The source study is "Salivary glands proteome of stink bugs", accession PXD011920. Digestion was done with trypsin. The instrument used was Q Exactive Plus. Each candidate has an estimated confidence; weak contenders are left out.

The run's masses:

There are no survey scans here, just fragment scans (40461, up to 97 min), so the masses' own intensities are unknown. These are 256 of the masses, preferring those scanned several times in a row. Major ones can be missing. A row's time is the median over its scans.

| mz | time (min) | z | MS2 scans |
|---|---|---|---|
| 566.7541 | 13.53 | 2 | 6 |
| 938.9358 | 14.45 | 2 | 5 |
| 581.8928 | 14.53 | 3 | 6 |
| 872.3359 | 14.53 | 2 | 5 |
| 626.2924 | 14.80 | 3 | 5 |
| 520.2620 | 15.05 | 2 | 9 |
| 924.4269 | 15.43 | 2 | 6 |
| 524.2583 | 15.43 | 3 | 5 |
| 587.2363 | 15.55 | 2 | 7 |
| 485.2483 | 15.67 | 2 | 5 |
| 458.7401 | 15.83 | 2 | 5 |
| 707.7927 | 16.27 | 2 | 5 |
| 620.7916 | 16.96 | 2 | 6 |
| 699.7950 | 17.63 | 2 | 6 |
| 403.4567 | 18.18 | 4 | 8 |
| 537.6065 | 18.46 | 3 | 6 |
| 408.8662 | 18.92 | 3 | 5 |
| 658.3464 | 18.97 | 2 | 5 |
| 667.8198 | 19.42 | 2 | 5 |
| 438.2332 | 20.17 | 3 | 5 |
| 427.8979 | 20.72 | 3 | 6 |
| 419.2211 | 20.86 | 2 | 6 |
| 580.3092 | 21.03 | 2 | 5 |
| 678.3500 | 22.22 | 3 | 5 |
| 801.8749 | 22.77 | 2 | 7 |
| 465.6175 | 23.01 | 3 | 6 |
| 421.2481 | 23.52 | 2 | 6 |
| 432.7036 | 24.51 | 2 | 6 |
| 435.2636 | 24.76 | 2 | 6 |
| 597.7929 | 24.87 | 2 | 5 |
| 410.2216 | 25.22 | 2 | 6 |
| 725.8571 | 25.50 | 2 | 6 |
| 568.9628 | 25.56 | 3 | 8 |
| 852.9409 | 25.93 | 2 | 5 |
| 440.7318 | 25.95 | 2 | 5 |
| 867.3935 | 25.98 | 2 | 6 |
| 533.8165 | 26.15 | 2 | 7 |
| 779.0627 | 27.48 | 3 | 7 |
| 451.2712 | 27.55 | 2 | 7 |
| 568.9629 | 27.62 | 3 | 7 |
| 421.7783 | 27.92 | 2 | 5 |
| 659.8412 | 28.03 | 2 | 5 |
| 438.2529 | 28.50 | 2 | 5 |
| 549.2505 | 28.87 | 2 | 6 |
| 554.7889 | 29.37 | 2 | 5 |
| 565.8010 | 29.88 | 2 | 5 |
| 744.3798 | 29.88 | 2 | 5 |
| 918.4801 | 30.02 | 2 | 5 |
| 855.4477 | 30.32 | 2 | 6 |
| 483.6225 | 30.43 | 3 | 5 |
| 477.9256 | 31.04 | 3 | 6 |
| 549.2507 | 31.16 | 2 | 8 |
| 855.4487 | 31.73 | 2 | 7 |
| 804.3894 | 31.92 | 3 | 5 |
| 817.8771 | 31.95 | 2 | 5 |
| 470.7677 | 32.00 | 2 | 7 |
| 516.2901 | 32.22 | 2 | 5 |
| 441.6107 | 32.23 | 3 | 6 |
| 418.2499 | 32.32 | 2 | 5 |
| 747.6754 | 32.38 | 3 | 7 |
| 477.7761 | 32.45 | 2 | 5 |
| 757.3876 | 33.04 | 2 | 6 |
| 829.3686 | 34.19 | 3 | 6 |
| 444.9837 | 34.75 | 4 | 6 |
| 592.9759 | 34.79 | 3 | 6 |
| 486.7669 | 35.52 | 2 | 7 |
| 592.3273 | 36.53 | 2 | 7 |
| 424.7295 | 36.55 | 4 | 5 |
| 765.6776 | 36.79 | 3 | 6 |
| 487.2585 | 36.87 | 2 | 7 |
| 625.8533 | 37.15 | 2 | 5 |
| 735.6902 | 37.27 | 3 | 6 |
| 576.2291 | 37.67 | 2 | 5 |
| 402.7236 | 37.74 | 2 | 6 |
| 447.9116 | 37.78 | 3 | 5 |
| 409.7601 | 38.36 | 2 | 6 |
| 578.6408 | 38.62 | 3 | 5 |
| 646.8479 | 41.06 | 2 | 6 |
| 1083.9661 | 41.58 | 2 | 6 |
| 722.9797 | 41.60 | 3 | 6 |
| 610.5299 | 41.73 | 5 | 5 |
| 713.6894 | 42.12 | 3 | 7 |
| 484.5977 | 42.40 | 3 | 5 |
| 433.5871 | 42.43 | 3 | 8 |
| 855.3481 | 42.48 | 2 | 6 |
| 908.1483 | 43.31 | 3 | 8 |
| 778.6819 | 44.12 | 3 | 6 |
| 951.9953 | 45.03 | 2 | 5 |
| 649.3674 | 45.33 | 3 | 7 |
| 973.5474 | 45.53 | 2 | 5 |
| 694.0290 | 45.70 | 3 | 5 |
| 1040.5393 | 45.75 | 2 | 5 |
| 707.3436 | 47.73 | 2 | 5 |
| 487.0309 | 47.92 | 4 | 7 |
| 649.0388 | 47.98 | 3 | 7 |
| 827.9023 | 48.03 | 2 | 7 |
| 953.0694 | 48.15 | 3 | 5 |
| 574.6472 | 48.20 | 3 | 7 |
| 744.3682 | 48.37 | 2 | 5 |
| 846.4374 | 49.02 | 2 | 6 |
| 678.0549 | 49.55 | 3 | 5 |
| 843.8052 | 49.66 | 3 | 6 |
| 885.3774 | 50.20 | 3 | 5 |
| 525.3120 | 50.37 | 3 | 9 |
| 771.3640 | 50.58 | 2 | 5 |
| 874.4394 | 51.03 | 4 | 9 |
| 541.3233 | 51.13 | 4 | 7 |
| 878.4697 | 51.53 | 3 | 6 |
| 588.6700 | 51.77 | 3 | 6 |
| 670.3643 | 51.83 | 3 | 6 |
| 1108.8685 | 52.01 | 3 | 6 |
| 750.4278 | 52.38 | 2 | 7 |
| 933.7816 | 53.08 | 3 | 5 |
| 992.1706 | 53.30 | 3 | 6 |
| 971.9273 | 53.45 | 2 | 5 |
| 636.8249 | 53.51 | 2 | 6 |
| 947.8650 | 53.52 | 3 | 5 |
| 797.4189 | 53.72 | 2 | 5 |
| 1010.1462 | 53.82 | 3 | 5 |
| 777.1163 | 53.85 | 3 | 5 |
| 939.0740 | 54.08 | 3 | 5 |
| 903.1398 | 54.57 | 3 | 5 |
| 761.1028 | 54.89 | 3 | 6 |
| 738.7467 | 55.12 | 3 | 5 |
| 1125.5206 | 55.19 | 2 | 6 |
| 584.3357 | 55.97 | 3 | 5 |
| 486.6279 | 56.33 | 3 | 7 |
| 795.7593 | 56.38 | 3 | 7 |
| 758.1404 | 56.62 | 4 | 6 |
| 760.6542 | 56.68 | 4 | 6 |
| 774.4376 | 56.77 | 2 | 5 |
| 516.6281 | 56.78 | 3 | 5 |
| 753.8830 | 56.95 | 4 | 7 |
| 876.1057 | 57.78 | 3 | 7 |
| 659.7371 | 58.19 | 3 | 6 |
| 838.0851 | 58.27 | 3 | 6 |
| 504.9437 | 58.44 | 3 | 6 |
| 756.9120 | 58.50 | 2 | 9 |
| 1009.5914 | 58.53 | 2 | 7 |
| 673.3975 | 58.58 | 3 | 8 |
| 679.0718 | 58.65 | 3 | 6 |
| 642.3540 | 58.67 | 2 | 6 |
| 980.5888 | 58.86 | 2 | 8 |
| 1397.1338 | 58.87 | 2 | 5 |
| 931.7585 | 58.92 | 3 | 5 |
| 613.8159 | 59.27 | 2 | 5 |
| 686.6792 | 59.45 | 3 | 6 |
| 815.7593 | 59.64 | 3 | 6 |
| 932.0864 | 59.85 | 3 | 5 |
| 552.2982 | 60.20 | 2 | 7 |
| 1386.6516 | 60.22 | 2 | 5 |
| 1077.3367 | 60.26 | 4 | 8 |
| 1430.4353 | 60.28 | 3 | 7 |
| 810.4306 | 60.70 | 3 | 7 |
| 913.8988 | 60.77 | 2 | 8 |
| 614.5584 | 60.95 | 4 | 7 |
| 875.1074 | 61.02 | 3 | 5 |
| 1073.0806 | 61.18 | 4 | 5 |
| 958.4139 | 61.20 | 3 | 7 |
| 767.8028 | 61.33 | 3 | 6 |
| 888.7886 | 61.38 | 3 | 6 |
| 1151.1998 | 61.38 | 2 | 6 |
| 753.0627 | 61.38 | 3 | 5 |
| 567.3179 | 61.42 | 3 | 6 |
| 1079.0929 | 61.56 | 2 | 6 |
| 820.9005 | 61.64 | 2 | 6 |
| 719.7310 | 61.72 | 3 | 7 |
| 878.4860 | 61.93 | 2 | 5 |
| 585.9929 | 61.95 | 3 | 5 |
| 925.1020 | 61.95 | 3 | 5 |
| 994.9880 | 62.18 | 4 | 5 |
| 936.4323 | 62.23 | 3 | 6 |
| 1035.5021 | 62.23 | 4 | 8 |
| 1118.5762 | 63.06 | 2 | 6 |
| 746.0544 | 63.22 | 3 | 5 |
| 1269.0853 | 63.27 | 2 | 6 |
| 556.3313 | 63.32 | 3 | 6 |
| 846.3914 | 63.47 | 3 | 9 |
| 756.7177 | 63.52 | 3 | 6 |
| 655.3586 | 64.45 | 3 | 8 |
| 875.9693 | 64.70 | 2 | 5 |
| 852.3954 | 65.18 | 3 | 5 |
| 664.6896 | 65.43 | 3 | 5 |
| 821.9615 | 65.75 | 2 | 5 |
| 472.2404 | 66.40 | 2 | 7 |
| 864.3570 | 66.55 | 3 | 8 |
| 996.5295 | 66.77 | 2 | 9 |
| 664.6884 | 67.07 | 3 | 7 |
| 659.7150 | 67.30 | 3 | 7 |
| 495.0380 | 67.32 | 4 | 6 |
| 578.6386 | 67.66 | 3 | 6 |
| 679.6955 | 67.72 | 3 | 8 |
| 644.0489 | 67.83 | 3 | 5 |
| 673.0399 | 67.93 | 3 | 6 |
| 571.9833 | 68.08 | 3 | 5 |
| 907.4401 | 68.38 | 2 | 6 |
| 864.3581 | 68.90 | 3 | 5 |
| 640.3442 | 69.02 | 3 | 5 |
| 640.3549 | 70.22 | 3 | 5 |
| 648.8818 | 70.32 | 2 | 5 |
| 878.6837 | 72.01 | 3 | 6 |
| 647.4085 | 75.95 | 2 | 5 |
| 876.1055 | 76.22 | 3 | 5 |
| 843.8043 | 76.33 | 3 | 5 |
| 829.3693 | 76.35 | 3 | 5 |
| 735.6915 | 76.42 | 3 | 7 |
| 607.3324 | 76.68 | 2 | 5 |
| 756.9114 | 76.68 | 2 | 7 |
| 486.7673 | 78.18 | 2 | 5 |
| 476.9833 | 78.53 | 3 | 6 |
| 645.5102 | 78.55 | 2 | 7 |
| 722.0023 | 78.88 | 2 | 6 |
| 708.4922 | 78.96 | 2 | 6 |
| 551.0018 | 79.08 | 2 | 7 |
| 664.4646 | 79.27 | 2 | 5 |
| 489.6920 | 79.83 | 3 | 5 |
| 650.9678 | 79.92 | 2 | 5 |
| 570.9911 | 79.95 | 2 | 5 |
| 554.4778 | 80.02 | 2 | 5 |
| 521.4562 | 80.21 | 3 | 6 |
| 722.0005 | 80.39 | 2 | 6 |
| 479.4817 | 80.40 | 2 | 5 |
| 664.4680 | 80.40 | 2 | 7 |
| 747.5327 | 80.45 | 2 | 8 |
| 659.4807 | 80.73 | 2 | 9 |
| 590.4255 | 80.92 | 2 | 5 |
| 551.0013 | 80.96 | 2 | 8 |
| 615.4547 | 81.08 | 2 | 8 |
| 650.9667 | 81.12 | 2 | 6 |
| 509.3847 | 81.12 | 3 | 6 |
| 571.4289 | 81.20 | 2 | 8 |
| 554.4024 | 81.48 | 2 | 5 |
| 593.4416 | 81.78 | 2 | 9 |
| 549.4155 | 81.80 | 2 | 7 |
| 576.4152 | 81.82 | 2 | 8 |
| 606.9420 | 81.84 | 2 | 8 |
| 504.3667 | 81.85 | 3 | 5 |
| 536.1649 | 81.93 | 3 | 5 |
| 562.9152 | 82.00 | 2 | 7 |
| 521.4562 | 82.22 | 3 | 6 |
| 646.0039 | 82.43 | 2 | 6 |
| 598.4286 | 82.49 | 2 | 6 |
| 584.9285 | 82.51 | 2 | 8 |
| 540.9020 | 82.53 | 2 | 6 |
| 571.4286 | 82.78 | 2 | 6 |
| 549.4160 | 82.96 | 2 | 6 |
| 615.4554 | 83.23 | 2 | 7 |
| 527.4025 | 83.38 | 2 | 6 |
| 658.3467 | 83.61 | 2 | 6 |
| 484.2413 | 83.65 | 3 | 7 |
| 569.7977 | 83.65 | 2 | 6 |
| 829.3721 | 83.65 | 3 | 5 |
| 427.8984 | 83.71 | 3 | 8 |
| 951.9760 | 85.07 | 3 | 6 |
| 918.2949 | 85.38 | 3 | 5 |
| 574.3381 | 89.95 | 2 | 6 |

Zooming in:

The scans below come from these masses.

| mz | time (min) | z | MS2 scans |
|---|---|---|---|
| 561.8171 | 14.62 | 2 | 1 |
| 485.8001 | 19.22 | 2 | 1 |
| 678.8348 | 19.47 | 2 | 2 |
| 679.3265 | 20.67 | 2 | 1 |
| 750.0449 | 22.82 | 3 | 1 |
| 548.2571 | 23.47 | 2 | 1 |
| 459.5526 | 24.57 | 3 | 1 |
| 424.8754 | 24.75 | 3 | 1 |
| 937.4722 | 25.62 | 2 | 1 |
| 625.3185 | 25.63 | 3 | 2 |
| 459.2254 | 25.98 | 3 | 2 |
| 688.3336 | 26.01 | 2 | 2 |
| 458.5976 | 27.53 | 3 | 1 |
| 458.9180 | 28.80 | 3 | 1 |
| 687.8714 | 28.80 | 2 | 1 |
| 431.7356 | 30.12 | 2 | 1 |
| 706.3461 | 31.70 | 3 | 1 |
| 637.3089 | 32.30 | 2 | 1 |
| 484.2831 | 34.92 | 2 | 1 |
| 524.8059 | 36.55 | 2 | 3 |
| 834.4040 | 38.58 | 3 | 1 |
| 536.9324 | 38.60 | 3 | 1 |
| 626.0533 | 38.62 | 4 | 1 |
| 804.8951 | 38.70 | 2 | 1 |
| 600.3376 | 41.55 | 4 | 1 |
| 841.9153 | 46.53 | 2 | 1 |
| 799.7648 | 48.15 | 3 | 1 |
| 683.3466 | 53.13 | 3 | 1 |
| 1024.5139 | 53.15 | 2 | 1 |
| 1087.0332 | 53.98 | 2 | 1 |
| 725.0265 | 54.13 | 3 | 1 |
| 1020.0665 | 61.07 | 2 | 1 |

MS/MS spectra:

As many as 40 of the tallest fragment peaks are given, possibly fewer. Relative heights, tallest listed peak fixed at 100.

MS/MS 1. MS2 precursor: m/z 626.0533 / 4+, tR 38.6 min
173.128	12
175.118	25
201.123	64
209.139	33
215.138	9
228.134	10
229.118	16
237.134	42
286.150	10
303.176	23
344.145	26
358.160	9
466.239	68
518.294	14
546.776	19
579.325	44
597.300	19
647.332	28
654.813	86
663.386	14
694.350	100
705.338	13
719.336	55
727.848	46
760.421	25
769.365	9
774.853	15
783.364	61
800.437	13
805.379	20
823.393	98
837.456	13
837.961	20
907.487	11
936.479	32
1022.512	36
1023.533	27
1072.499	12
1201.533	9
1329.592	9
Annotated peaks: 175.118 [y1], 201.123 [internal DL-CO], 209.139 [a2], 229.118 [internal DL], 237.134 [b2], 286.150 [y2-NH3], 303.176 [y2], 358.160 [internal LED], 466.239 [y3], 546.776 [b9++], 579.325 [y4], 597.300 [b10++], 654.813 [b11++], 663.386 [b6], 694.350 [y5], 719.336 [b12++], 774.853 [b13-NH3++], 783.364 [b13++], 800.437 [b7], 805.379 [y6-H2O], 823.393 [y6], 936.479 [y7]
Peptide matches:
* HVAELLHYETDEQLEDLYQR (0.99)

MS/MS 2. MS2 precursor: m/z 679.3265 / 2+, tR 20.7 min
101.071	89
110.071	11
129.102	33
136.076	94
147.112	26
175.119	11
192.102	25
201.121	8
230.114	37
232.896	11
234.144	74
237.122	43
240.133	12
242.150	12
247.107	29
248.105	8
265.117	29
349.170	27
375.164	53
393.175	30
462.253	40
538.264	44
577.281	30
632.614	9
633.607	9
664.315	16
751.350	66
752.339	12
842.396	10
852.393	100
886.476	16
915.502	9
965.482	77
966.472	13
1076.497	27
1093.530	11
Annotated peaks: 101.071 [Imm-Q], 129.102 [y1-H2O], 136.076 [Imm-Y], 147.112 [y1], 230.114 [internal TQ], 234.144 [y2], 237.122 [a2], 242.150 [internal QL], 247.107 [b2-H2O], 265.117 [b2], 349.170 [y3], 375.164 [b3-H2O], 393.175 [b3], 462.253 [y4], 538.264 [y10-H2O++], 577.281 [y5], 664.315 [y6], 751.350 [y7], 852.393 [y8], 965.482 [y9], 1076.497 [y10-NH3], 1093.530 [y10]
Peptide matches:
* YTQLTSSN[+0.9840]LDSK (0.99)

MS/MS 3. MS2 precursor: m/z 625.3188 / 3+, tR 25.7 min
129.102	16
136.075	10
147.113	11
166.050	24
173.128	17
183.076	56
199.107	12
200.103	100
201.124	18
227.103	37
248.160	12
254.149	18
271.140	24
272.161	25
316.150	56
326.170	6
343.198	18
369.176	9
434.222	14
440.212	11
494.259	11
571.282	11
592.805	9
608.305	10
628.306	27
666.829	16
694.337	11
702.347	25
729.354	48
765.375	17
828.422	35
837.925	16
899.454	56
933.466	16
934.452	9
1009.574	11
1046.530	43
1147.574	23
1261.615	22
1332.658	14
Annotated peaks: 129.102 [y1-H2O], 147.113 [y1], 173.128 [internal SL-CO], 183.076 [b2-NH3], 200.103 [b2], 201.124 [internal SL], 248.160 [y2], 254.149 [internal ASL-H2O], 271.140 [b3], 272.161 [internal ASL], 343.198 [internal ASLA], 434.222 [y4], 571.282 [y5], 628.306 [y6], 666.829 [y13++], 702.347 [y14++], 729.354 [y7], 828.422 [b9], 837.925 [y17++], 899.454 [y9], 1046.530 [b11], 1147.574 [y11], 1261.615 [y12], 1332.658 [y13]
Peptide matches:
* AQASLAANTFAVTGHGETK (0.99)

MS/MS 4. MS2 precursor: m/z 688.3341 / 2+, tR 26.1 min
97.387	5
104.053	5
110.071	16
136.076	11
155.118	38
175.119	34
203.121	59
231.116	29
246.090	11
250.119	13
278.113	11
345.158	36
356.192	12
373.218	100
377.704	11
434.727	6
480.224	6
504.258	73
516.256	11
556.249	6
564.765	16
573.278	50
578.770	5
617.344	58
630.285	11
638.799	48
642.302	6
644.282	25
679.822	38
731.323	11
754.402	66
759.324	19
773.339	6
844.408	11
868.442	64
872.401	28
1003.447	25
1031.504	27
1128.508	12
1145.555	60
Annotated peaks: 104.053 [Imm-M], 110.071 [Imm-H], 136.076 [Imm-Y], 175.119 [y1], 203.121 [a2], 231.116 [b2], 246.090 [internal MN], 250.119 [internal NY-CO], 278.113 [internal NY], 345.158 [b3], 356.192 [y3-NH3], 373.218 [y3], 377.704 [y6++], 434.727 [y7++], 504.258 [y4], 516.256 [y8++], 564.765 [y9-NH3++], 573.278 [y9++], 617.344 [y5], 630.285 [y10-NH3++], 638.799 [y10++], 679.822 [precursor-NH3++], 731.323 [a6], 754.402 [y6], 759.324 [b6], 844.408 [a7], 868.442 [y7], 872.401 [b7], 1003.447 [b8], 1031.504 [y8], 1145.555 [y9]
Peptide matches:
* VMNYNHLMPTR (0.99)

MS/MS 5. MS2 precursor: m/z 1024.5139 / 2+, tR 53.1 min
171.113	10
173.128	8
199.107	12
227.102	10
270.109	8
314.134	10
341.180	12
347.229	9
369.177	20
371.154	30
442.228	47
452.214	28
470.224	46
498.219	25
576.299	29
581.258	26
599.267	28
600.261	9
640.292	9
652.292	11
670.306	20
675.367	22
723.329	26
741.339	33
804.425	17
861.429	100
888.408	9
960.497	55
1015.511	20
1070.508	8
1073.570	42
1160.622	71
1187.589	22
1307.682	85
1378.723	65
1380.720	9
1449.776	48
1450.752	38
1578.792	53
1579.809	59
Annotated peaks: 171.113 [a2], 199.107 [b2], 270.109 [internal PDG], 314.134 [b3], 347.229 [y3], 369.177 [internal PDGV], 371.154 [b4], 442.228 [a5], 452.214 [b5-H2O], 470.224 [b5], 498.219 [internal PDGVE], 576.299 [y5], 581.258 [b6-H2O], 599.267 [b6], 652.292 [b7-H2O], 670.306 [b7], 675.367 [y6], 723.329 [b8-H2O], 741.339 [b8], 861.429 [y8], 888.408 [b9], 960.497 [y9], 1015.511 [precursor-H2O++], 1070.508 [b11-H2O], 1073.570 [y10], 1160.622 [y11], 1187.589 [b12], 1307.682 [y12], 1378.723 [y13], 1578.792 [y15]
Peptide matches:
* TPDGVEAAFSLVGEVNDTVK (0.99)

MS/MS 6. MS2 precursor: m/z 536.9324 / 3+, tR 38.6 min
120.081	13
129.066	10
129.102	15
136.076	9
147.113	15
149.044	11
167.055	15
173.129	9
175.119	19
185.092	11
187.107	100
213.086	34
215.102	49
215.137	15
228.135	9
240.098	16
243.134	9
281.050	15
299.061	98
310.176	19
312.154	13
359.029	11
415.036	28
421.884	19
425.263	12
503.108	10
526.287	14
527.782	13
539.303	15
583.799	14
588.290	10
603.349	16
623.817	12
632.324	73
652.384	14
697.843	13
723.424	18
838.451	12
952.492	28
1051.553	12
Annotated peaks: 175.119 [y1], 185.092 [internal PD-CO], 187.107 [a2], 213.086 [internal PD], 215.102 [b2], 228.135 [internal LN], 312.154 [internal PDV], 421.884 [y11+++], 425.263 [y3], 526.287 [y9++], 539.303 [y4], 583.799 [y10++], 623.817 [y11-NH3++], 632.324 [y11++], 652.384 [y5], 697.843 [y12++], 723.424 [y6], 838.451 [y7], 952.492 [y8], 1051.553 [y9]
Peptide matches:
* DVMPDVNDALNHIR (0.99)

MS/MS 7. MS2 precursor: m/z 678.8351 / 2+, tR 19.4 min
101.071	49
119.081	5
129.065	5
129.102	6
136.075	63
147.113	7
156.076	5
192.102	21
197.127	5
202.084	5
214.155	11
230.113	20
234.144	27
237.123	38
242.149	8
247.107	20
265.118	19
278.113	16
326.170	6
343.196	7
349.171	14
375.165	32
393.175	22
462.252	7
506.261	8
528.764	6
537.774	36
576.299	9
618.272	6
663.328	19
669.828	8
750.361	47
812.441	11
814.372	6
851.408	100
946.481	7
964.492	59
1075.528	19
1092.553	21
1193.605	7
Relative to scan 2, this peptide measures about 0.98 Da lighter. The peaks in common include scan 2's b2, b3, y1, y2, y3 and y4. Moved by the same mass: that scan's y5 to 576.299, y6 to 663.328, y7 to 750.361, y8 to 851.408, y9 to 964.492.
Annotated peaks: 101.071 [Imm-Q], 129.102 [y1-H2O], 136.075 [Imm-Y], 147.113 [y1], 202.084 [internal SN], 214.155 [internal QL-CO], 230.113 [internal TQ], 234.144 [y2], 237.123 [a2], 242.149 [internal QL], 247.107 [b2-H2O], 265.118 [b2], 343.196 [internal TQL], 349.171 [y3], 375.165 [b3-H2O], 393.175 [b3], 462.252 [y4], 506.261 [b4], 537.774 [y10-H2O++], 576.299 [y5], 663.328 [y6], 669.828 [precursor-H2O++], 750.361 [y7], 851.408 [y8], 946.481 [y9-H2O], 964.492 [y9], 1075.528 [y10-NH3], 1092.553 [y10], 1193.605 [y11]
Peptide matches:
* YTQLTSSNLDSK (0.99)

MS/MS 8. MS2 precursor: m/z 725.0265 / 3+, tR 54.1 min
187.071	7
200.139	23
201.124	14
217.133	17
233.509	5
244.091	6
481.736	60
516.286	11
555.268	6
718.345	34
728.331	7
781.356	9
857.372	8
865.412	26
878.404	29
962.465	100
Annotated peaks: 187.071 [internal DA], 201.124 [b2], 481.736 [y8++], 516.286 [y4], 555.268 [y9++], 718.345 [y6], 865.412 [y7], 962.465 [y8]
Peptide matches:
* LSGVSLSSDAFFPFSDNINR (0.90)

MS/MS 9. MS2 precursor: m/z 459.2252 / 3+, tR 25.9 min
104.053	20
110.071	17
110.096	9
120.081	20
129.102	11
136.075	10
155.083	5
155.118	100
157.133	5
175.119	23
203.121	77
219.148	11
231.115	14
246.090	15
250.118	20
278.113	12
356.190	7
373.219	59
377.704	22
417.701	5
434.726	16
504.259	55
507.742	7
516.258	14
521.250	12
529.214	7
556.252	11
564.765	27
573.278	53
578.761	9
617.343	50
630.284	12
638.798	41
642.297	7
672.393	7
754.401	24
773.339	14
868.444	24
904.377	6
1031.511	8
Same neutral mass as scan 4, at another charge and at about the same time. Shared peaks include scan 4's y6, y6++, y7, y7++, y8, y8++, y9++ and y10++.
Annotated peaks: 104.053 [Imm-M], 110.071 [Imm-H], 136.075 [Imm-Y], 175.119 [y1], 203.121 [a2], 231.115 [b2], 246.090 [internal MN], 250.118 [internal NY-CO], 278.113 [internal NY], 356.190 [y3-NH3], 373.219 [y3], 377.704 [y6++], 434.726 [y7++], 504.259 [y4], 507.742 [y8-NH3++], 516.258 [y8++], 529.214 [internal NYNH], 564.765 [y9-NH3++], 573.278 [y9++], 617.343 [y5], 630.284 [y10-NH3++], 638.798 [y10++], 754.401 [y6], 868.444 [y7], 1031.511 [y8]
Peptide matches:
* VMNYNHLMPTR (0.99)

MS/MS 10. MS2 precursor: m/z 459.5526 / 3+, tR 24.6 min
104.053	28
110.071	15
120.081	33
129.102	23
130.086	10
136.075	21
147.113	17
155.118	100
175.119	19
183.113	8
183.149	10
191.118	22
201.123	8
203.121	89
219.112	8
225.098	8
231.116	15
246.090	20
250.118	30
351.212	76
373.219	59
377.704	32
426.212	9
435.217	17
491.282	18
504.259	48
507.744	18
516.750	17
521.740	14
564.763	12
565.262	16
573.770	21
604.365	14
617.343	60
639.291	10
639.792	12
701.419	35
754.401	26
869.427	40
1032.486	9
Relative to scan 9, this peptide measures about 0.98 Da heavier. Shared peaks include scan 9's b2, y1, y3, y4, y5, y6 and y6++. Shifted by that mass, divided by the ion's charge: that scan's y7 to 869.427, y7++ to 435.217, y8 to 1032.486, y8++ to 516.750, y9++ to 573.770.
Annotated peaks: 104.053 [Imm-M], 110.071 [Imm-H], 136.075 [Imm-Y], 175.119 [y1], 203.121 [a2], 231.116 [b2], 246.090 [internal MN], 373.219 [y3], 377.704 [y6++], 426.212 [y7-H2O++], 435.217 [y7++], 504.259 [y4], 507.744 [y8-H2O++], 516.750 [y8++], 564.763 [y9-H2O++], 565.262 [y9-NH3++], 573.770 [y9++], 617.343 [y5], 639.291 [y10++], 639.792 [y10++ 13C], 754.401 [y6], 869.427 [y7], 1032.486 [y8]
Peptide matches:
* VMNYN[+0.9840]HLMPTR (0.99)

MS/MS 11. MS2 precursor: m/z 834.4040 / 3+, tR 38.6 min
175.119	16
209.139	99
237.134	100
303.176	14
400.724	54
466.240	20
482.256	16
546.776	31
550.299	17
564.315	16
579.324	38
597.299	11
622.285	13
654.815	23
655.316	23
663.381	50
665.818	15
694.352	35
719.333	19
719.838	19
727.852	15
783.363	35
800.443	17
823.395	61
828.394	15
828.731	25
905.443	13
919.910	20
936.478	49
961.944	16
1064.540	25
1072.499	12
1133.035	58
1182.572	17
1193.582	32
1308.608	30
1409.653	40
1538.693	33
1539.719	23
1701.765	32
The same neutral mass as scan 1, in a different charge state and at about the same time. The peaks in common include scan 1's b13++, y1, y2, y3, y4, y5, y6 and y7.
Annotated peaks: 175.119 [y1], 209.139 [a2], 237.134 [b2], 303.176 [y2], 400.724 [b7++], 466.240 [y3], 482.256 [b8++], 546.776 [b9++], 550.299 [b5], 579.324 [y4], 597.299 [b10++], 654.815 [b11++], 655.316 [b11++ 13C], 663.381 [b6], 694.352 [y5], 719.333 [b12++], 719.838 [b12++ 13C], 783.363 [b13++], 800.443 [b7], 823.395 [y6], 828.394 [precursor-H2O+++], 828.731 [precursor-NH3+++], 919.910 [y14++], 936.478 [y7], 961.944 [b16++], 1064.540 [y8], 1133.035 [y18++], 1182.572 [y19++], 1409.653 [y11], 1538.693 [y12], 1701.765 [y13]
Peptide matches:
* HVAELLHYETDEQLEDLYQR (0.99)

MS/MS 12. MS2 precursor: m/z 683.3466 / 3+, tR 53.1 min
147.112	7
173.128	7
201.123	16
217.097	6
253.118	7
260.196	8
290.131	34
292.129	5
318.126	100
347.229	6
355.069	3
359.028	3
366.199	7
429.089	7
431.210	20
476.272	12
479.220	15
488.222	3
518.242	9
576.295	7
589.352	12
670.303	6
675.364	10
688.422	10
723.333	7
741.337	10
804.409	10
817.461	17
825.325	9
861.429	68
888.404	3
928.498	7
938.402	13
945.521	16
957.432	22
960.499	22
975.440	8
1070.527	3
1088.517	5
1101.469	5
The same neutral mass as scan 5, at another charge and at about the same time. Shared peaks include that scan's b7, b8, b9, y3, y5, y6, y8 and y9.
Annotated peaks: 147.112 [y1], 347.229 [y3], 576.295 [y5], 670.303 [b7], 675.364 [y6], 723.333 [b8-H2O], 741.337 [b8], 804.409 [y7], 861.429 [y8], 888.404 [b9], 957.432 [b10-H2O], 960.499 [y9], 975.440 [b10], 1088.517 [b11]
Peptide matches:
* TPDGVEAAFSLVGEVNDTVK (0.99)

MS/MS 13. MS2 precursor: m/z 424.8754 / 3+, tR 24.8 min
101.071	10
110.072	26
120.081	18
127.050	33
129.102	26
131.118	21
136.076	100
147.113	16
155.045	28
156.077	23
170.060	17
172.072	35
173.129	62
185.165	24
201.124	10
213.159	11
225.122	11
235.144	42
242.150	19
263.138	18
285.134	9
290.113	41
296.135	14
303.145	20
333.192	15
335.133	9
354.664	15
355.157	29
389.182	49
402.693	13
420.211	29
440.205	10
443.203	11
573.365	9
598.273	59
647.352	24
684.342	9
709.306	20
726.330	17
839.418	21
Annotated peaks: 101.071 [Imm-Q], 110.072 [Imm-H], 120.081 [Imm-F], 136.076 [Imm-Y], 155.045 [b2-NH3], 156.077 [y1], 172.072 [b2], 185.165 [internal VL-CO], 213.159 [internal VL], 235.144 [internal YV-CO], 242.150 [internal LQ], 263.138 [internal YV], 285.134 [y2-H2O], 296.135 [internal SAH], 303.145 [y2], 335.133 [b3], 354.664 [y6-H2O++], 355.157 [y6-NH3++], 420.211 [y7++], 440.205 [y3], 443.203 [internal SAHF], 598.273 [y5], 709.306 [y6-NH3], 726.330 [y6], 839.418 [y7]
Peptide matches:
* GNYVLQSAHFH (0.99)

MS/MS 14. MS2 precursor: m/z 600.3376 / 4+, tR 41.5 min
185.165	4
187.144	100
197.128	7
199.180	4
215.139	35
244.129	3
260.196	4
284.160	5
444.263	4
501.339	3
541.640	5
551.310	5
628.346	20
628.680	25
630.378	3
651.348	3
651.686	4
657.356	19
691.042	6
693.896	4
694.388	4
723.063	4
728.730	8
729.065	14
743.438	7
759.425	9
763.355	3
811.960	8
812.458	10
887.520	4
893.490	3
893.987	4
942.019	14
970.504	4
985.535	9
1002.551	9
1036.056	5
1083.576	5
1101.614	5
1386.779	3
Annotated peaks: 187.144 [a2], 197.128 [b2-H2O], 215.139 [b2], 244.129 [internal DK], 260.196 [y2], 444.263 [y7++], 501.339 [y4], 541.640 [y14+++], 551.310 [y9++], 628.346 [y16+++], 628.680 [y16+++ 13C], 630.378 [y5], 657.356 [y17+++], 691.042 [y18+++], 693.896 [y12++], 728.730 [y19+++], 729.065 [y19+++ 13C], 743.438 [y13++], 759.425 [y6], 811.960 [y14++], 812.458 [y14++ 13C], 887.520 [y7], 893.490 [y15++], 893.987 [y15++ 13C], 942.019 [y16++], 985.535 [y17++], 1002.551 [y8], 1036.056 [y18++], 1101.614 [y9], 1386.779 [y12]
Peptide matches:
* TLLTSPYHVTALVDKEEIQLK (0.99)

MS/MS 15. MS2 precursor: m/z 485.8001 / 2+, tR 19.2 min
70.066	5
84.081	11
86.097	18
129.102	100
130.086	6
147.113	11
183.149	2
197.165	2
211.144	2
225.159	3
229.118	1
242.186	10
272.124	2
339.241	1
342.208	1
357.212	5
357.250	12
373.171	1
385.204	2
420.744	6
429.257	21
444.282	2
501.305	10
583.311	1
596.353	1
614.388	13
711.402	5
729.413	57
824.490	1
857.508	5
Annotated peaks: 70.066 [Imm-P], 84.081 [Imm-K-NH3], 86.097 [Imm-L/I], 129.102 [y1-H2O], 130.086 [y1-NH3], 147.113 [y1], 183.149 [internal PI-CO], 211.144 [internal PI], 225.159 [b2-NH3], 229.118 [internal DL], 242.186 [b2], 339.241 [y3-H2O], 357.212 [b3], 357.250 [y3], 373.171 [internal DLGS], 420.744 [y8-NH3++], 429.257 [y8++], 444.282 [y4], 501.305 [y5], 614.388 [y6], 711.402 [b7], 729.413 [y7], 824.490 [b8], 857.508 [y8]
Peptide matches:
* LKDLGSPIK (0.99)

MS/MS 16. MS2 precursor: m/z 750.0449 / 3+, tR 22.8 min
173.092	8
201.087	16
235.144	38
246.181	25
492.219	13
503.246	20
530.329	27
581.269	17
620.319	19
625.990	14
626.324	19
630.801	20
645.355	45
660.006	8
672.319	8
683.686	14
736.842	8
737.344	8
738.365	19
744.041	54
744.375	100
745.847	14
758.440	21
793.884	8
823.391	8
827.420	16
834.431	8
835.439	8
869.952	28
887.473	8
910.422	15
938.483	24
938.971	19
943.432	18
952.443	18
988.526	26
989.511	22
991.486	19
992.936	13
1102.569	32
Annotated peaks: 173.092 [a2], 201.087 [b2], 246.181 [y2], 492.219 [b5-H2O], 530.329 [y5], 581.269 [b6], 620.319 [y11++], 630.801 [b12++], 645.355 [y6], 672.319 [b13-H2O++], 736.842 [b14-H2O++], 737.344 [b14-H2O++ 13C], 744.041 [precursor-H2O+++], 744.375 [precursor-NH3+++], 745.847 [b14++], 758.440 [y7], 793.884 [b15-NH3++], 823.391 [b8], 834.431 [y15++], 869.952 [y16++], 887.473 [y8], 910.422 [b9], 938.483 [y17++], 943.432 [b18-H2O++], 952.443 [b18++], 988.526 [y9], 991.486 [b10-H2O], 1102.569 [y10]
Peptide matches:
* EAATHAIESVHNTEIN[+0.9840]GQVVK (0.99)

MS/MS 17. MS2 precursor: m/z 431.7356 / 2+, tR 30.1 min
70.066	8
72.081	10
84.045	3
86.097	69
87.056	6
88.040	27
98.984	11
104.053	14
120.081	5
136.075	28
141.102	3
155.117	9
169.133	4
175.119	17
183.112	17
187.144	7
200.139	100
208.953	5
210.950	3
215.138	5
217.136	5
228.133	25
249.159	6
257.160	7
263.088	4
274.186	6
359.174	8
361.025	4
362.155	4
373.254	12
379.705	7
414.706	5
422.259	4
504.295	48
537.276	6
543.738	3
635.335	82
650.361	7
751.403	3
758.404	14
Annotated peaks: 72.081 [Imm-V], 86.097 [Imm-L/I], 87.056 [a1], 104.053 [Imm-M], 175.119 [y1], 200.139 [a2], 228.133 [b2], 257.160 [y2-NH3], 263.088 [internal MM], 274.186 [y2], 359.174 [b3], 362.155 [internal MMV], 373.254 [y3], 504.295 [y4], 635.335 [y5]
Peptide matches:
* NLMMVVR (0.98)

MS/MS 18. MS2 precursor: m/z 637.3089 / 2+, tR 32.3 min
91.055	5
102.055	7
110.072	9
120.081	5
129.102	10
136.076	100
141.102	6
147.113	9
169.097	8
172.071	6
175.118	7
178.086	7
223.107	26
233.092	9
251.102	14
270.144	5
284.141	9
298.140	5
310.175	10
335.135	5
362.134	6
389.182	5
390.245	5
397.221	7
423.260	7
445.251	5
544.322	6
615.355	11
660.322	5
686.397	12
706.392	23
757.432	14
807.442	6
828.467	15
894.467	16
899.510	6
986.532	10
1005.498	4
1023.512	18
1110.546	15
Annotated peaks: 102.055 [Imm-E], 129.102 [y1-H2O], 136.076 [Imm-Y], 147.113 [y1], 223.107 [a2], 233.092 [b2-H2O], 251.102 [b2], 284.141 [internal PW], 310.175 [y2], 362.134 [b3-H2O], 397.221 [internal PWI], 423.260 [y3], 706.392 [y5], 807.442 [y6], 894.467 [y7], 1005.498 [y8-H2O], 1023.512 [y8], 1110.546 [y9]
Peptide matches:
* YSESTPWIYK (0.99)

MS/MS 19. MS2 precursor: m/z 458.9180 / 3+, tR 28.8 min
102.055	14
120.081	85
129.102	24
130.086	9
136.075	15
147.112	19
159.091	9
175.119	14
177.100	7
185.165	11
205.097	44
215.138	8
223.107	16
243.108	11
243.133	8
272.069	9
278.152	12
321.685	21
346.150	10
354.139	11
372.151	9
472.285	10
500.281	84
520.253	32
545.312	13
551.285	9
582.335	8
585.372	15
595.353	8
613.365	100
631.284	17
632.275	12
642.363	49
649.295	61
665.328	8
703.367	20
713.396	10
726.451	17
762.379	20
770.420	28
Annotated peaks: 102.055 [Imm-E], 129.102 [y1-H2O], 130.086 [y1-NH3], 147.112 [y1], 215.138 [internal LE-CO], 243.108 [internal NQ], 243.133 [internal LE], 278.152 [y2], 354.139 [internal ENQ-H2O], 372.151 [internal ENQ], 472.285 [a4], 500.281 [b4], 520.253 [y4], 585.372 [a5], 595.353 [b5-H2O], 613.365 [b5], 631.284 [y5-H2O], 632.275 [y5-NH3], 649.295 [y5], 726.451 [b6], 762.379 [y6]
Peptide matches:
* TRLELLENQMK (0.99)

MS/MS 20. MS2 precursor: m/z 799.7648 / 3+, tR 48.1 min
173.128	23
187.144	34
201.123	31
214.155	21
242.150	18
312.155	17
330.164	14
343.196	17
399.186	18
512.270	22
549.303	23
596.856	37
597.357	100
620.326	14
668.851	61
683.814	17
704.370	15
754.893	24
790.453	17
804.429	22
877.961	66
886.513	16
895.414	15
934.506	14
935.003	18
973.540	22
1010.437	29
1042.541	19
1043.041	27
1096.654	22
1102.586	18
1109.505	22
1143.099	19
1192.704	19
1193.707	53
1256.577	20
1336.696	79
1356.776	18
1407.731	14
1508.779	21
Annotated peaks: 173.128 [a2], 201.123 [b2], 312.155 [internal IDT-H2O], 330.164 [internal IDT], 512.270 [b5-H2O], 620.326 [y12++], 668.851 [y13++], 704.370 [y14++], 754.893 [y15++], 804.429 [y16++], 877.961 [y17++], 886.513 [y9], 934.506 [y18++], 935.003 [y18++ 13C], 973.540 [y10], 1042.541 [y20++], 1043.041 [y20++ 13C], 1102.586 [y11], 1336.696 [y13], 1407.731 [y14], 1508.779 [y15]
Peptide matches:
* ISIDTIFVTAPHESTGGIIGVNR (0.99)
Probably co-isolated: TIQFVDWC[+57.0215]PTGFK (2+, m/z 799.89): 343.196 [b3], 549.303 [y5], 895.414 [y7], 1010.437 [y8], 1109.505 [y9], 1256.577 [y10]

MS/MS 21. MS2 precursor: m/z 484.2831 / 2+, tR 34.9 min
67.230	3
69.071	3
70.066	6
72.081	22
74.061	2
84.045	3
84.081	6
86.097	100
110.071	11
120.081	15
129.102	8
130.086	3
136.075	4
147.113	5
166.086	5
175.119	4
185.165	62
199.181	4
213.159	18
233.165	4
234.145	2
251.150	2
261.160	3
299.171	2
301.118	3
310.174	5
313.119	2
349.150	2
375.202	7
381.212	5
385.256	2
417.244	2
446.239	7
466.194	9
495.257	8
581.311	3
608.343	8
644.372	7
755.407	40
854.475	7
Annotated peaks: 72.081 [Imm-V], 84.081 [Imm-K-NH3], 86.097 [Imm-L/I], 120.081 [Imm-F], 129.102 [y1-H2O], 130.086 [y1-NH3], 136.075 [Imm-Y], 147.113 [y1], 185.165 [a2], 213.159 [b2], 233.165 [internal FL-CO], 261.160 [internal FL], 299.171 [internal LNA], 310.174 [y2], 349.150 [internal NAY], 375.202 [internal FLN], 381.212 [y3], 446.239 [internal FLNA], 495.257 [y4], 608.343 [y5], 755.407 [y6], 854.475 [y7]
Peptide matches:
* IVFLNAYK (0.99)

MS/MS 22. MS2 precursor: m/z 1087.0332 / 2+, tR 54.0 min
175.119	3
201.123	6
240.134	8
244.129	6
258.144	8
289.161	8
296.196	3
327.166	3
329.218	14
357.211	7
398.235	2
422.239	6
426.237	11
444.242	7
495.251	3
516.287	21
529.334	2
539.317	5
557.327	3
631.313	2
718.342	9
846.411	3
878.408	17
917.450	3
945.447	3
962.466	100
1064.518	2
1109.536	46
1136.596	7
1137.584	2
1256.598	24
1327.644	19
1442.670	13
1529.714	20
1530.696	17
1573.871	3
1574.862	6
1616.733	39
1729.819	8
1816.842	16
The same neutral mass as scan 8, at another charge and at about the same time. Shared peaks include scan 8's b2, y4, y6 and y8.
Annotated peaks: 175.119 [y1], 201.123 [b2], 240.134 [b3-H2O], 244.129 [internal SGV], 258.144 [b3], 289.161 [y2], 329.218 [a4], 357.211 [b4], 426.237 [b5-H2O], 444.242 [b5], 516.287 [y4], 529.334 [a6], 539.317 [b6-H2O], 557.327 [b6], 631.313 [y5], 718.342 [y6], 846.411 [b9], 917.450 [b10], 945.447 [y8-NH3], 962.466 [y8], 1064.518 [b11], 1109.536 [y9], 1256.598 [y10], 1327.644 [y11], 1442.670 [y12], 1529.714 [y13], 1616.733 [y14], 1729.819 [y15], 1816.842 [y16]
Peptide matches:
* LSGVSLSSDAFFPFSDNINR (0.99)

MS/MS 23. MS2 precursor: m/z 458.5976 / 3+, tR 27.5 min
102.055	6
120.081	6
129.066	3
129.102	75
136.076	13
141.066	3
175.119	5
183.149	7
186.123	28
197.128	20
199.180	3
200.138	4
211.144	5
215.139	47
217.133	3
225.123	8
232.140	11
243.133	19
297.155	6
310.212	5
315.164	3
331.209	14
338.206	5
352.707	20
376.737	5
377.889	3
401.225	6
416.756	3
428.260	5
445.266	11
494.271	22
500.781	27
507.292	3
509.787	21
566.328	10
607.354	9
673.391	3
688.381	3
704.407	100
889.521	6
Annotated peaks: 102.055 [a1], 136.076 [Imm-Y], 175.119 [y1], 183.149 [internal PL-CO], 186.123 [internal GK], 211.144 [internal PL], 215.139 [a2], 225.123 [b2-H2O], 232.140 [y2], 243.133 [b2], 297.155 [internal EGK-H2O], 315.164 [internal EGK], 331.209 [y3], 338.206 [b3-H2O], 352.707 [y6++], 377.889 [y10+++], 416.756 [y7++], 445.266 [y8++], 494.271 [y4], 500.781 [y9-H2O++], 509.787 [y9++], 566.328 [y10++], 607.354 [y5], 704.407 [y6], 889.521 [y8]
Peptide matches:
* ELIEGKPLYVGR (0.99)

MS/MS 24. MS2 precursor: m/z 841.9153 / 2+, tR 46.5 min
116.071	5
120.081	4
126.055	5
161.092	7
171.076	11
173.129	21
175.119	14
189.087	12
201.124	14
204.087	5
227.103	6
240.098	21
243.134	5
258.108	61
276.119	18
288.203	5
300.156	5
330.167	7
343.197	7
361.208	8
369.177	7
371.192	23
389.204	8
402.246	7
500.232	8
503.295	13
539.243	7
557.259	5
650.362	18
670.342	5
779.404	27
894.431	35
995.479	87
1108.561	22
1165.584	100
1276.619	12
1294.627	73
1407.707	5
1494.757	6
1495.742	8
Annotated peaks: 120.081 [Imm-F], 161.092 [a2], 171.076 [b2-H2O], 173.129 [internal SI-CO], 175.119 [y1], 189.087 [b2], 201.124 [internal SI], 243.134 [internal IE], 258.108 [b3-H2O], 276.119 [b3], 288.203 [y2], 300.156 [internal IEG], 330.167 [internal SIE], 361.208 [a4], 371.192 [b4-H2O], 389.204 [b4], 402.246 [y3], 500.232 [b5-H2O], 503.295 [y4], 557.259 [b6-H2O], 650.362 [y5], 670.342 [b7-H2O], 779.404 [y6], 894.431 [y7], 995.479 [y8], 1108.561 [y9], 1165.584 [y10], 1276.619 [y11-H2O], 1294.627 [y11], 1407.707 [y12]
Peptide matches:
* STSIEGLTDEFTNLR (0.99)

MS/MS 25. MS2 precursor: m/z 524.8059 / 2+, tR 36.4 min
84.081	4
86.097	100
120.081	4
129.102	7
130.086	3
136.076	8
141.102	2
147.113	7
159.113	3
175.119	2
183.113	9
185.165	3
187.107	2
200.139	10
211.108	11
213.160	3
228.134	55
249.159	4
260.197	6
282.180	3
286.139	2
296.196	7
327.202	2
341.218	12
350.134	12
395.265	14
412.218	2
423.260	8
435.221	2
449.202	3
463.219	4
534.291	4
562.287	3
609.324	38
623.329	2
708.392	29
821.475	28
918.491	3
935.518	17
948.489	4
Annotated peaks: 84.081 [Imm-K-NH3], 86.097 [Imm-L/I], 129.102 [y1-H2O], 130.086 [y1-NH3], 136.076 [Imm-Y], 147.113 [y1], 185.165 [internal LV-CO], 200.139 [a2], 211.108 [b2-NH3], 213.160 [internal LV], 228.134 [b2], 260.197 [y2], 286.139 [internal VGE], 327.202 [internal NLV], 341.218 [b3], 350.134 [internal GEY], 423.260 [y3], 449.202 [internal VGEY], 463.219 [internal GEYI], 534.291 [y4-H2O], 609.324 [y5], 708.392 [y6], 821.475 [y7], 918.491 [y8-NH3], 935.518 [y8]
Peptide matches:
* INLVGEYIK (0.99)

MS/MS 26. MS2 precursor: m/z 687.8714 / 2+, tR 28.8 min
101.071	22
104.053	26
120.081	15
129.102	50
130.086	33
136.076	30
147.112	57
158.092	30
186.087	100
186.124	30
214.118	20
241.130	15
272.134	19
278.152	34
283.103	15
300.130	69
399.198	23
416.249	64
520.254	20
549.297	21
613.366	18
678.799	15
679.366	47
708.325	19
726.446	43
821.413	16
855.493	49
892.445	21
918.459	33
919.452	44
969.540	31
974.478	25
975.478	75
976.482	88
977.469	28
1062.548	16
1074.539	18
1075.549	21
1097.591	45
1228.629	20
Same neutral mass as scan 19, in a different charge state and at about the same time. Recurring here: scan 19's b5, b6, y1, y2 and y4.
Annotated peaks: 101.071 [Imm-Q], 104.053 [Imm-M], 129.102 [y1-H2O], 130.086 [y1-NH3], 147.112 [y1], 241.130 [b2-NH3], 278.152 [y2], 520.254 [y4], 549.297 [b9++], 613.366 [b5], 679.366 [precursor-NH3++], 726.446 [b6], 855.493 [b7], 969.540 [b8], 1097.591 [b9], 1228.629 [b10]
Peptide matches:
* TRLELLENQMK (0.99)

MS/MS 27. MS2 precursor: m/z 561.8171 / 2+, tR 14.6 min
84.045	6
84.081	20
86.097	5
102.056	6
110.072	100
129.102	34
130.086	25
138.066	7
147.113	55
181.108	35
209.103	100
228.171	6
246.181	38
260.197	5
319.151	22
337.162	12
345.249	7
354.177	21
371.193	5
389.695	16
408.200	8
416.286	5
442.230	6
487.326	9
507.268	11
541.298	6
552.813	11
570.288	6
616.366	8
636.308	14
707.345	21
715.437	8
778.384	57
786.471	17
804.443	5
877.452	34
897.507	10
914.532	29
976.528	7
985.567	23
Annotated peaks: 84.045 [Imm-E-H2O], 84.081 [Imm-K-NH3], 102.056 [Imm-E], 110.072 [Imm-H], 129.102 [y1-H2O], 130.086 [y1-NH3], 147.113 [y1], 181.108 [a2], 209.103 [b2], 228.171 [y2-H2O], 246.181 [y2], 319.151 [b3-H2O], 337.162 [b3], 345.249 [y3], 354.177 [b7++], 371.193 [internal AVEA], 389.695 [b8++], 408.200 [b4], 416.286 [y4], 487.326 [y5], 507.268 [b5], 552.813 [precursor-H2O++], 616.366 [y6], 636.308 [b6], 707.345 [b7], 715.437 [y7], 778.384 [b8], 786.471 [y8], 877.452 [b9], 897.507 [y9-NH3], 914.532 [y9], 976.528 [b10], 985.567 [y10]
Peptide matches:
* HAQAVEAAVVK (0.99)

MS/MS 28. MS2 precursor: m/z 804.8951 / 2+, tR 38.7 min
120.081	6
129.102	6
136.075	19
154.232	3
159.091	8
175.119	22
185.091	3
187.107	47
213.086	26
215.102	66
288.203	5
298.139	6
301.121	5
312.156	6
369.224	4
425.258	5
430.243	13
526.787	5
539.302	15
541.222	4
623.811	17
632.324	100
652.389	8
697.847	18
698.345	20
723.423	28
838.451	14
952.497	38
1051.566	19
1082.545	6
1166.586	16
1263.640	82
Same neutral mass as scan 6, at another charge and at about the same time. The peaks in common include scan 6's y4, y5, y6, y7, y8, y9, y11++ and y12++.
Annotated peaks: 175.119 [y1], 185.091 [internal PD-CO], 187.107 [a2], 213.086 [internal PD], 215.102 [b2], 288.203 [y2], 312.156 [internal PDV], 425.258 [y3], 539.302 [y4], 541.222 [internal PDVND], 623.811 [y11-NH3++], 632.324 [y11++], 652.389 [y5], 697.847 [y12++], 698.345 [y12++ 13C], 723.423 [y6], 838.451 [y7], 952.497 [y8], 1051.566 [y9], 1166.586 [y10], 1263.640 [y11]
Peptide matches:
* DVMPDVNDALNHIR (0.99)

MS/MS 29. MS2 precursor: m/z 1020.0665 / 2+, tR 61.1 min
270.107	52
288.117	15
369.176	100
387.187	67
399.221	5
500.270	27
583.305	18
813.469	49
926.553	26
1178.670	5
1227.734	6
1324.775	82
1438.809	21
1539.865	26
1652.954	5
Annotated peaks: 270.107 [b3-H2O], 288.117 [b3], 369.176 [b4-H2O], 387.187 [b4], 399.221 [internal PSTI], 500.270 [b5], 583.305 [b6-H2O], 813.469 [y7], 926.553 [y8], 1227.734 [y11], 1324.775 [y12], 1438.809 [y13], 1539.865 [y14], 1652.954 [y15]
Peptide matches:
* [+42.0106]-SASVITNPSTILPLELVDK (0.90)

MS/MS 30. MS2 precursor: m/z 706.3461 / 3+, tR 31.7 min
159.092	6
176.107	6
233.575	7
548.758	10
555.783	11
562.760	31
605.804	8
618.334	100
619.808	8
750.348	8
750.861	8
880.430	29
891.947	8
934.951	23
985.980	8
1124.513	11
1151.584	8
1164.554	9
Annotated peaks: no assignments
Peptide matches: no peptide assigned

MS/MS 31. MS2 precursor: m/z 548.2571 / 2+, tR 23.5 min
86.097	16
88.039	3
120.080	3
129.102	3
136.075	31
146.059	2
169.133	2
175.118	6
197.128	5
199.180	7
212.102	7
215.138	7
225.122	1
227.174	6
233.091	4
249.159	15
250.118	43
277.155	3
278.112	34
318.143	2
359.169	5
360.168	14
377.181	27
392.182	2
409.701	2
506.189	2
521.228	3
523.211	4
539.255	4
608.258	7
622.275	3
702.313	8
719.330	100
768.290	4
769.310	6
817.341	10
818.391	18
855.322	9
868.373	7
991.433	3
Annotated peaks: 136.075 [Imm-Y], 169.133 [internal VP-CO], 175.118 [y1], 197.128 [internal VP], 250.118 [a2], 278.112 [b2], 359.169 [b3-H2O], 360.168 [y6++], 377.181 [b3], 409.701 [y7++], 523.211 [y4], 539.255 [precursor-H2O++], 622.275 [y5], 719.330 [y6], 818.391 [y7]
Peptide matches:
* NYVPVC[+57.0215]GMR (0.85)
* another sequence or form (0.15)

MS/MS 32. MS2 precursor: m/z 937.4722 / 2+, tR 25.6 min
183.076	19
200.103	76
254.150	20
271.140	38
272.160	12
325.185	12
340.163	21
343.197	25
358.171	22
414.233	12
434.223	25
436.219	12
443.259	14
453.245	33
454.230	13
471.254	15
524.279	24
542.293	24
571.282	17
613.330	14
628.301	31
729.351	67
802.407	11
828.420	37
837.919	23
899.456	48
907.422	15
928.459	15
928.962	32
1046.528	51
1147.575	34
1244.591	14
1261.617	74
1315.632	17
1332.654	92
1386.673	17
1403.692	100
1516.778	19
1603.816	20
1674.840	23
Same neutral mass as scan 3, at another charge and at about the same time. Recurring here: scan 3's y5, y6, y7, y9, y11, y12, y13 and y17++.
Annotated peaks: 183.076 [b2-NH3], 200.103 [b2], 254.150 [internal ASL-H2O], 271.140 [b3], 272.160 [internal ASL], 340.163 [b4-H2O], 343.197 [internal ASLA], 358.171 [b4], 434.223 [y4], 443.259 [a5], 453.245 [b5-H2O], 454.230 [b5-NH3], 471.254 [b5], 524.279 [b6-H2O], 542.293 [b6], 571.282 [y5], 613.330 [b7], 628.301 [y6], 729.351 [y7], 802.407 [y16++], 828.420 [b9], 837.919 [y17++], 899.456 [y9], 928.459 [precursor-H2O++], 928.962 [precursor-NH3++], 1046.528 [b11], 1147.575 [y11], 1244.591 [y12-NH3], 1261.617 [y12], 1315.632 [y13-NH3], 1332.654 [y13], 1386.673 [y14-NH3], 1403.692 [y14], 1516.778 [y15], 1603.816 [y16], 1674.840 [y17]
Peptide matches:
* AQASLAANTFAVTGHGETK (0.99)

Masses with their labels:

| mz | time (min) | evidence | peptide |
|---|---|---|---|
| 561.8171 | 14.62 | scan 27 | HAQAVEAAVVK |
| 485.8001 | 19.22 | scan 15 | LKDLGSPIK |
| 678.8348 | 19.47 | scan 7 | YTQLTSSNLDSK |
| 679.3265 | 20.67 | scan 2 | YTQLTSSN[+0.9840]LDSK |
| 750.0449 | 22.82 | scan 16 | EAATHAIESVHNTEIN[+0.9840]GQVVK |
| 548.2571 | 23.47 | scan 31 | NYVPVC[+57.0215]GMR |
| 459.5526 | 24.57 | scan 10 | VMNYN[+0.9840]HLMPTR |
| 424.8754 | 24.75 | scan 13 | GNYVLQSAHFH |
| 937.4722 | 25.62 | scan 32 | AQASLAANTFAVTGHGETK |
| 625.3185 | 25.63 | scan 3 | AQASLAANTFAVTGHGETK |
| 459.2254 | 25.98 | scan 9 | VMNYNHLMPTR |
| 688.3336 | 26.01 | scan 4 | VMNYNHLMPTR |
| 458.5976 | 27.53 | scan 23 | ELIEGKPLYVGR |
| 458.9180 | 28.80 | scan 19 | TRLELLENQMK |
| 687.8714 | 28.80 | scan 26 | TRLELLENQMK |
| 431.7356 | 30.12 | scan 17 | NLMMVVR |
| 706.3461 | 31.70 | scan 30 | unknown |
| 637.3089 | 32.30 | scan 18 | YSESTPWIYK |
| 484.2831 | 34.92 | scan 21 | IVFLNAYK |
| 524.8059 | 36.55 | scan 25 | INLVGEYIK |
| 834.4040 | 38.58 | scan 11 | HVAELLHYETDEQLEDLYQR |
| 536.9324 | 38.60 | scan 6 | DVMPDVNDALNHIR |
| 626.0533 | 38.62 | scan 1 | HVAELLHYETDEQLEDLYQR |
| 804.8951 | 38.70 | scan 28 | DVMPDVNDALNHIR |
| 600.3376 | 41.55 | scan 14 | TLLTSPYHVTALVDKEEIQLK |
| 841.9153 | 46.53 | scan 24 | STSIEGLTDEFTNLR |
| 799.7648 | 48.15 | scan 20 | ISIDTIFVTAPHESTGGIIGVNR |
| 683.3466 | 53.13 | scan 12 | TPDGVEAAFSLVGEVNDTVK |
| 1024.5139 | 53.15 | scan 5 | TPDGVEAAFSLVGEVNDTVK |
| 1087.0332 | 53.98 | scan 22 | LSGVSLSSDAFFPFSDNINR |
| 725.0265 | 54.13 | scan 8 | LSGVSLSSDAFFPFSDNINR |
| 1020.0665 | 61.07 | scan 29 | [+42.0106]-SASVITNPSTILPLELVDK |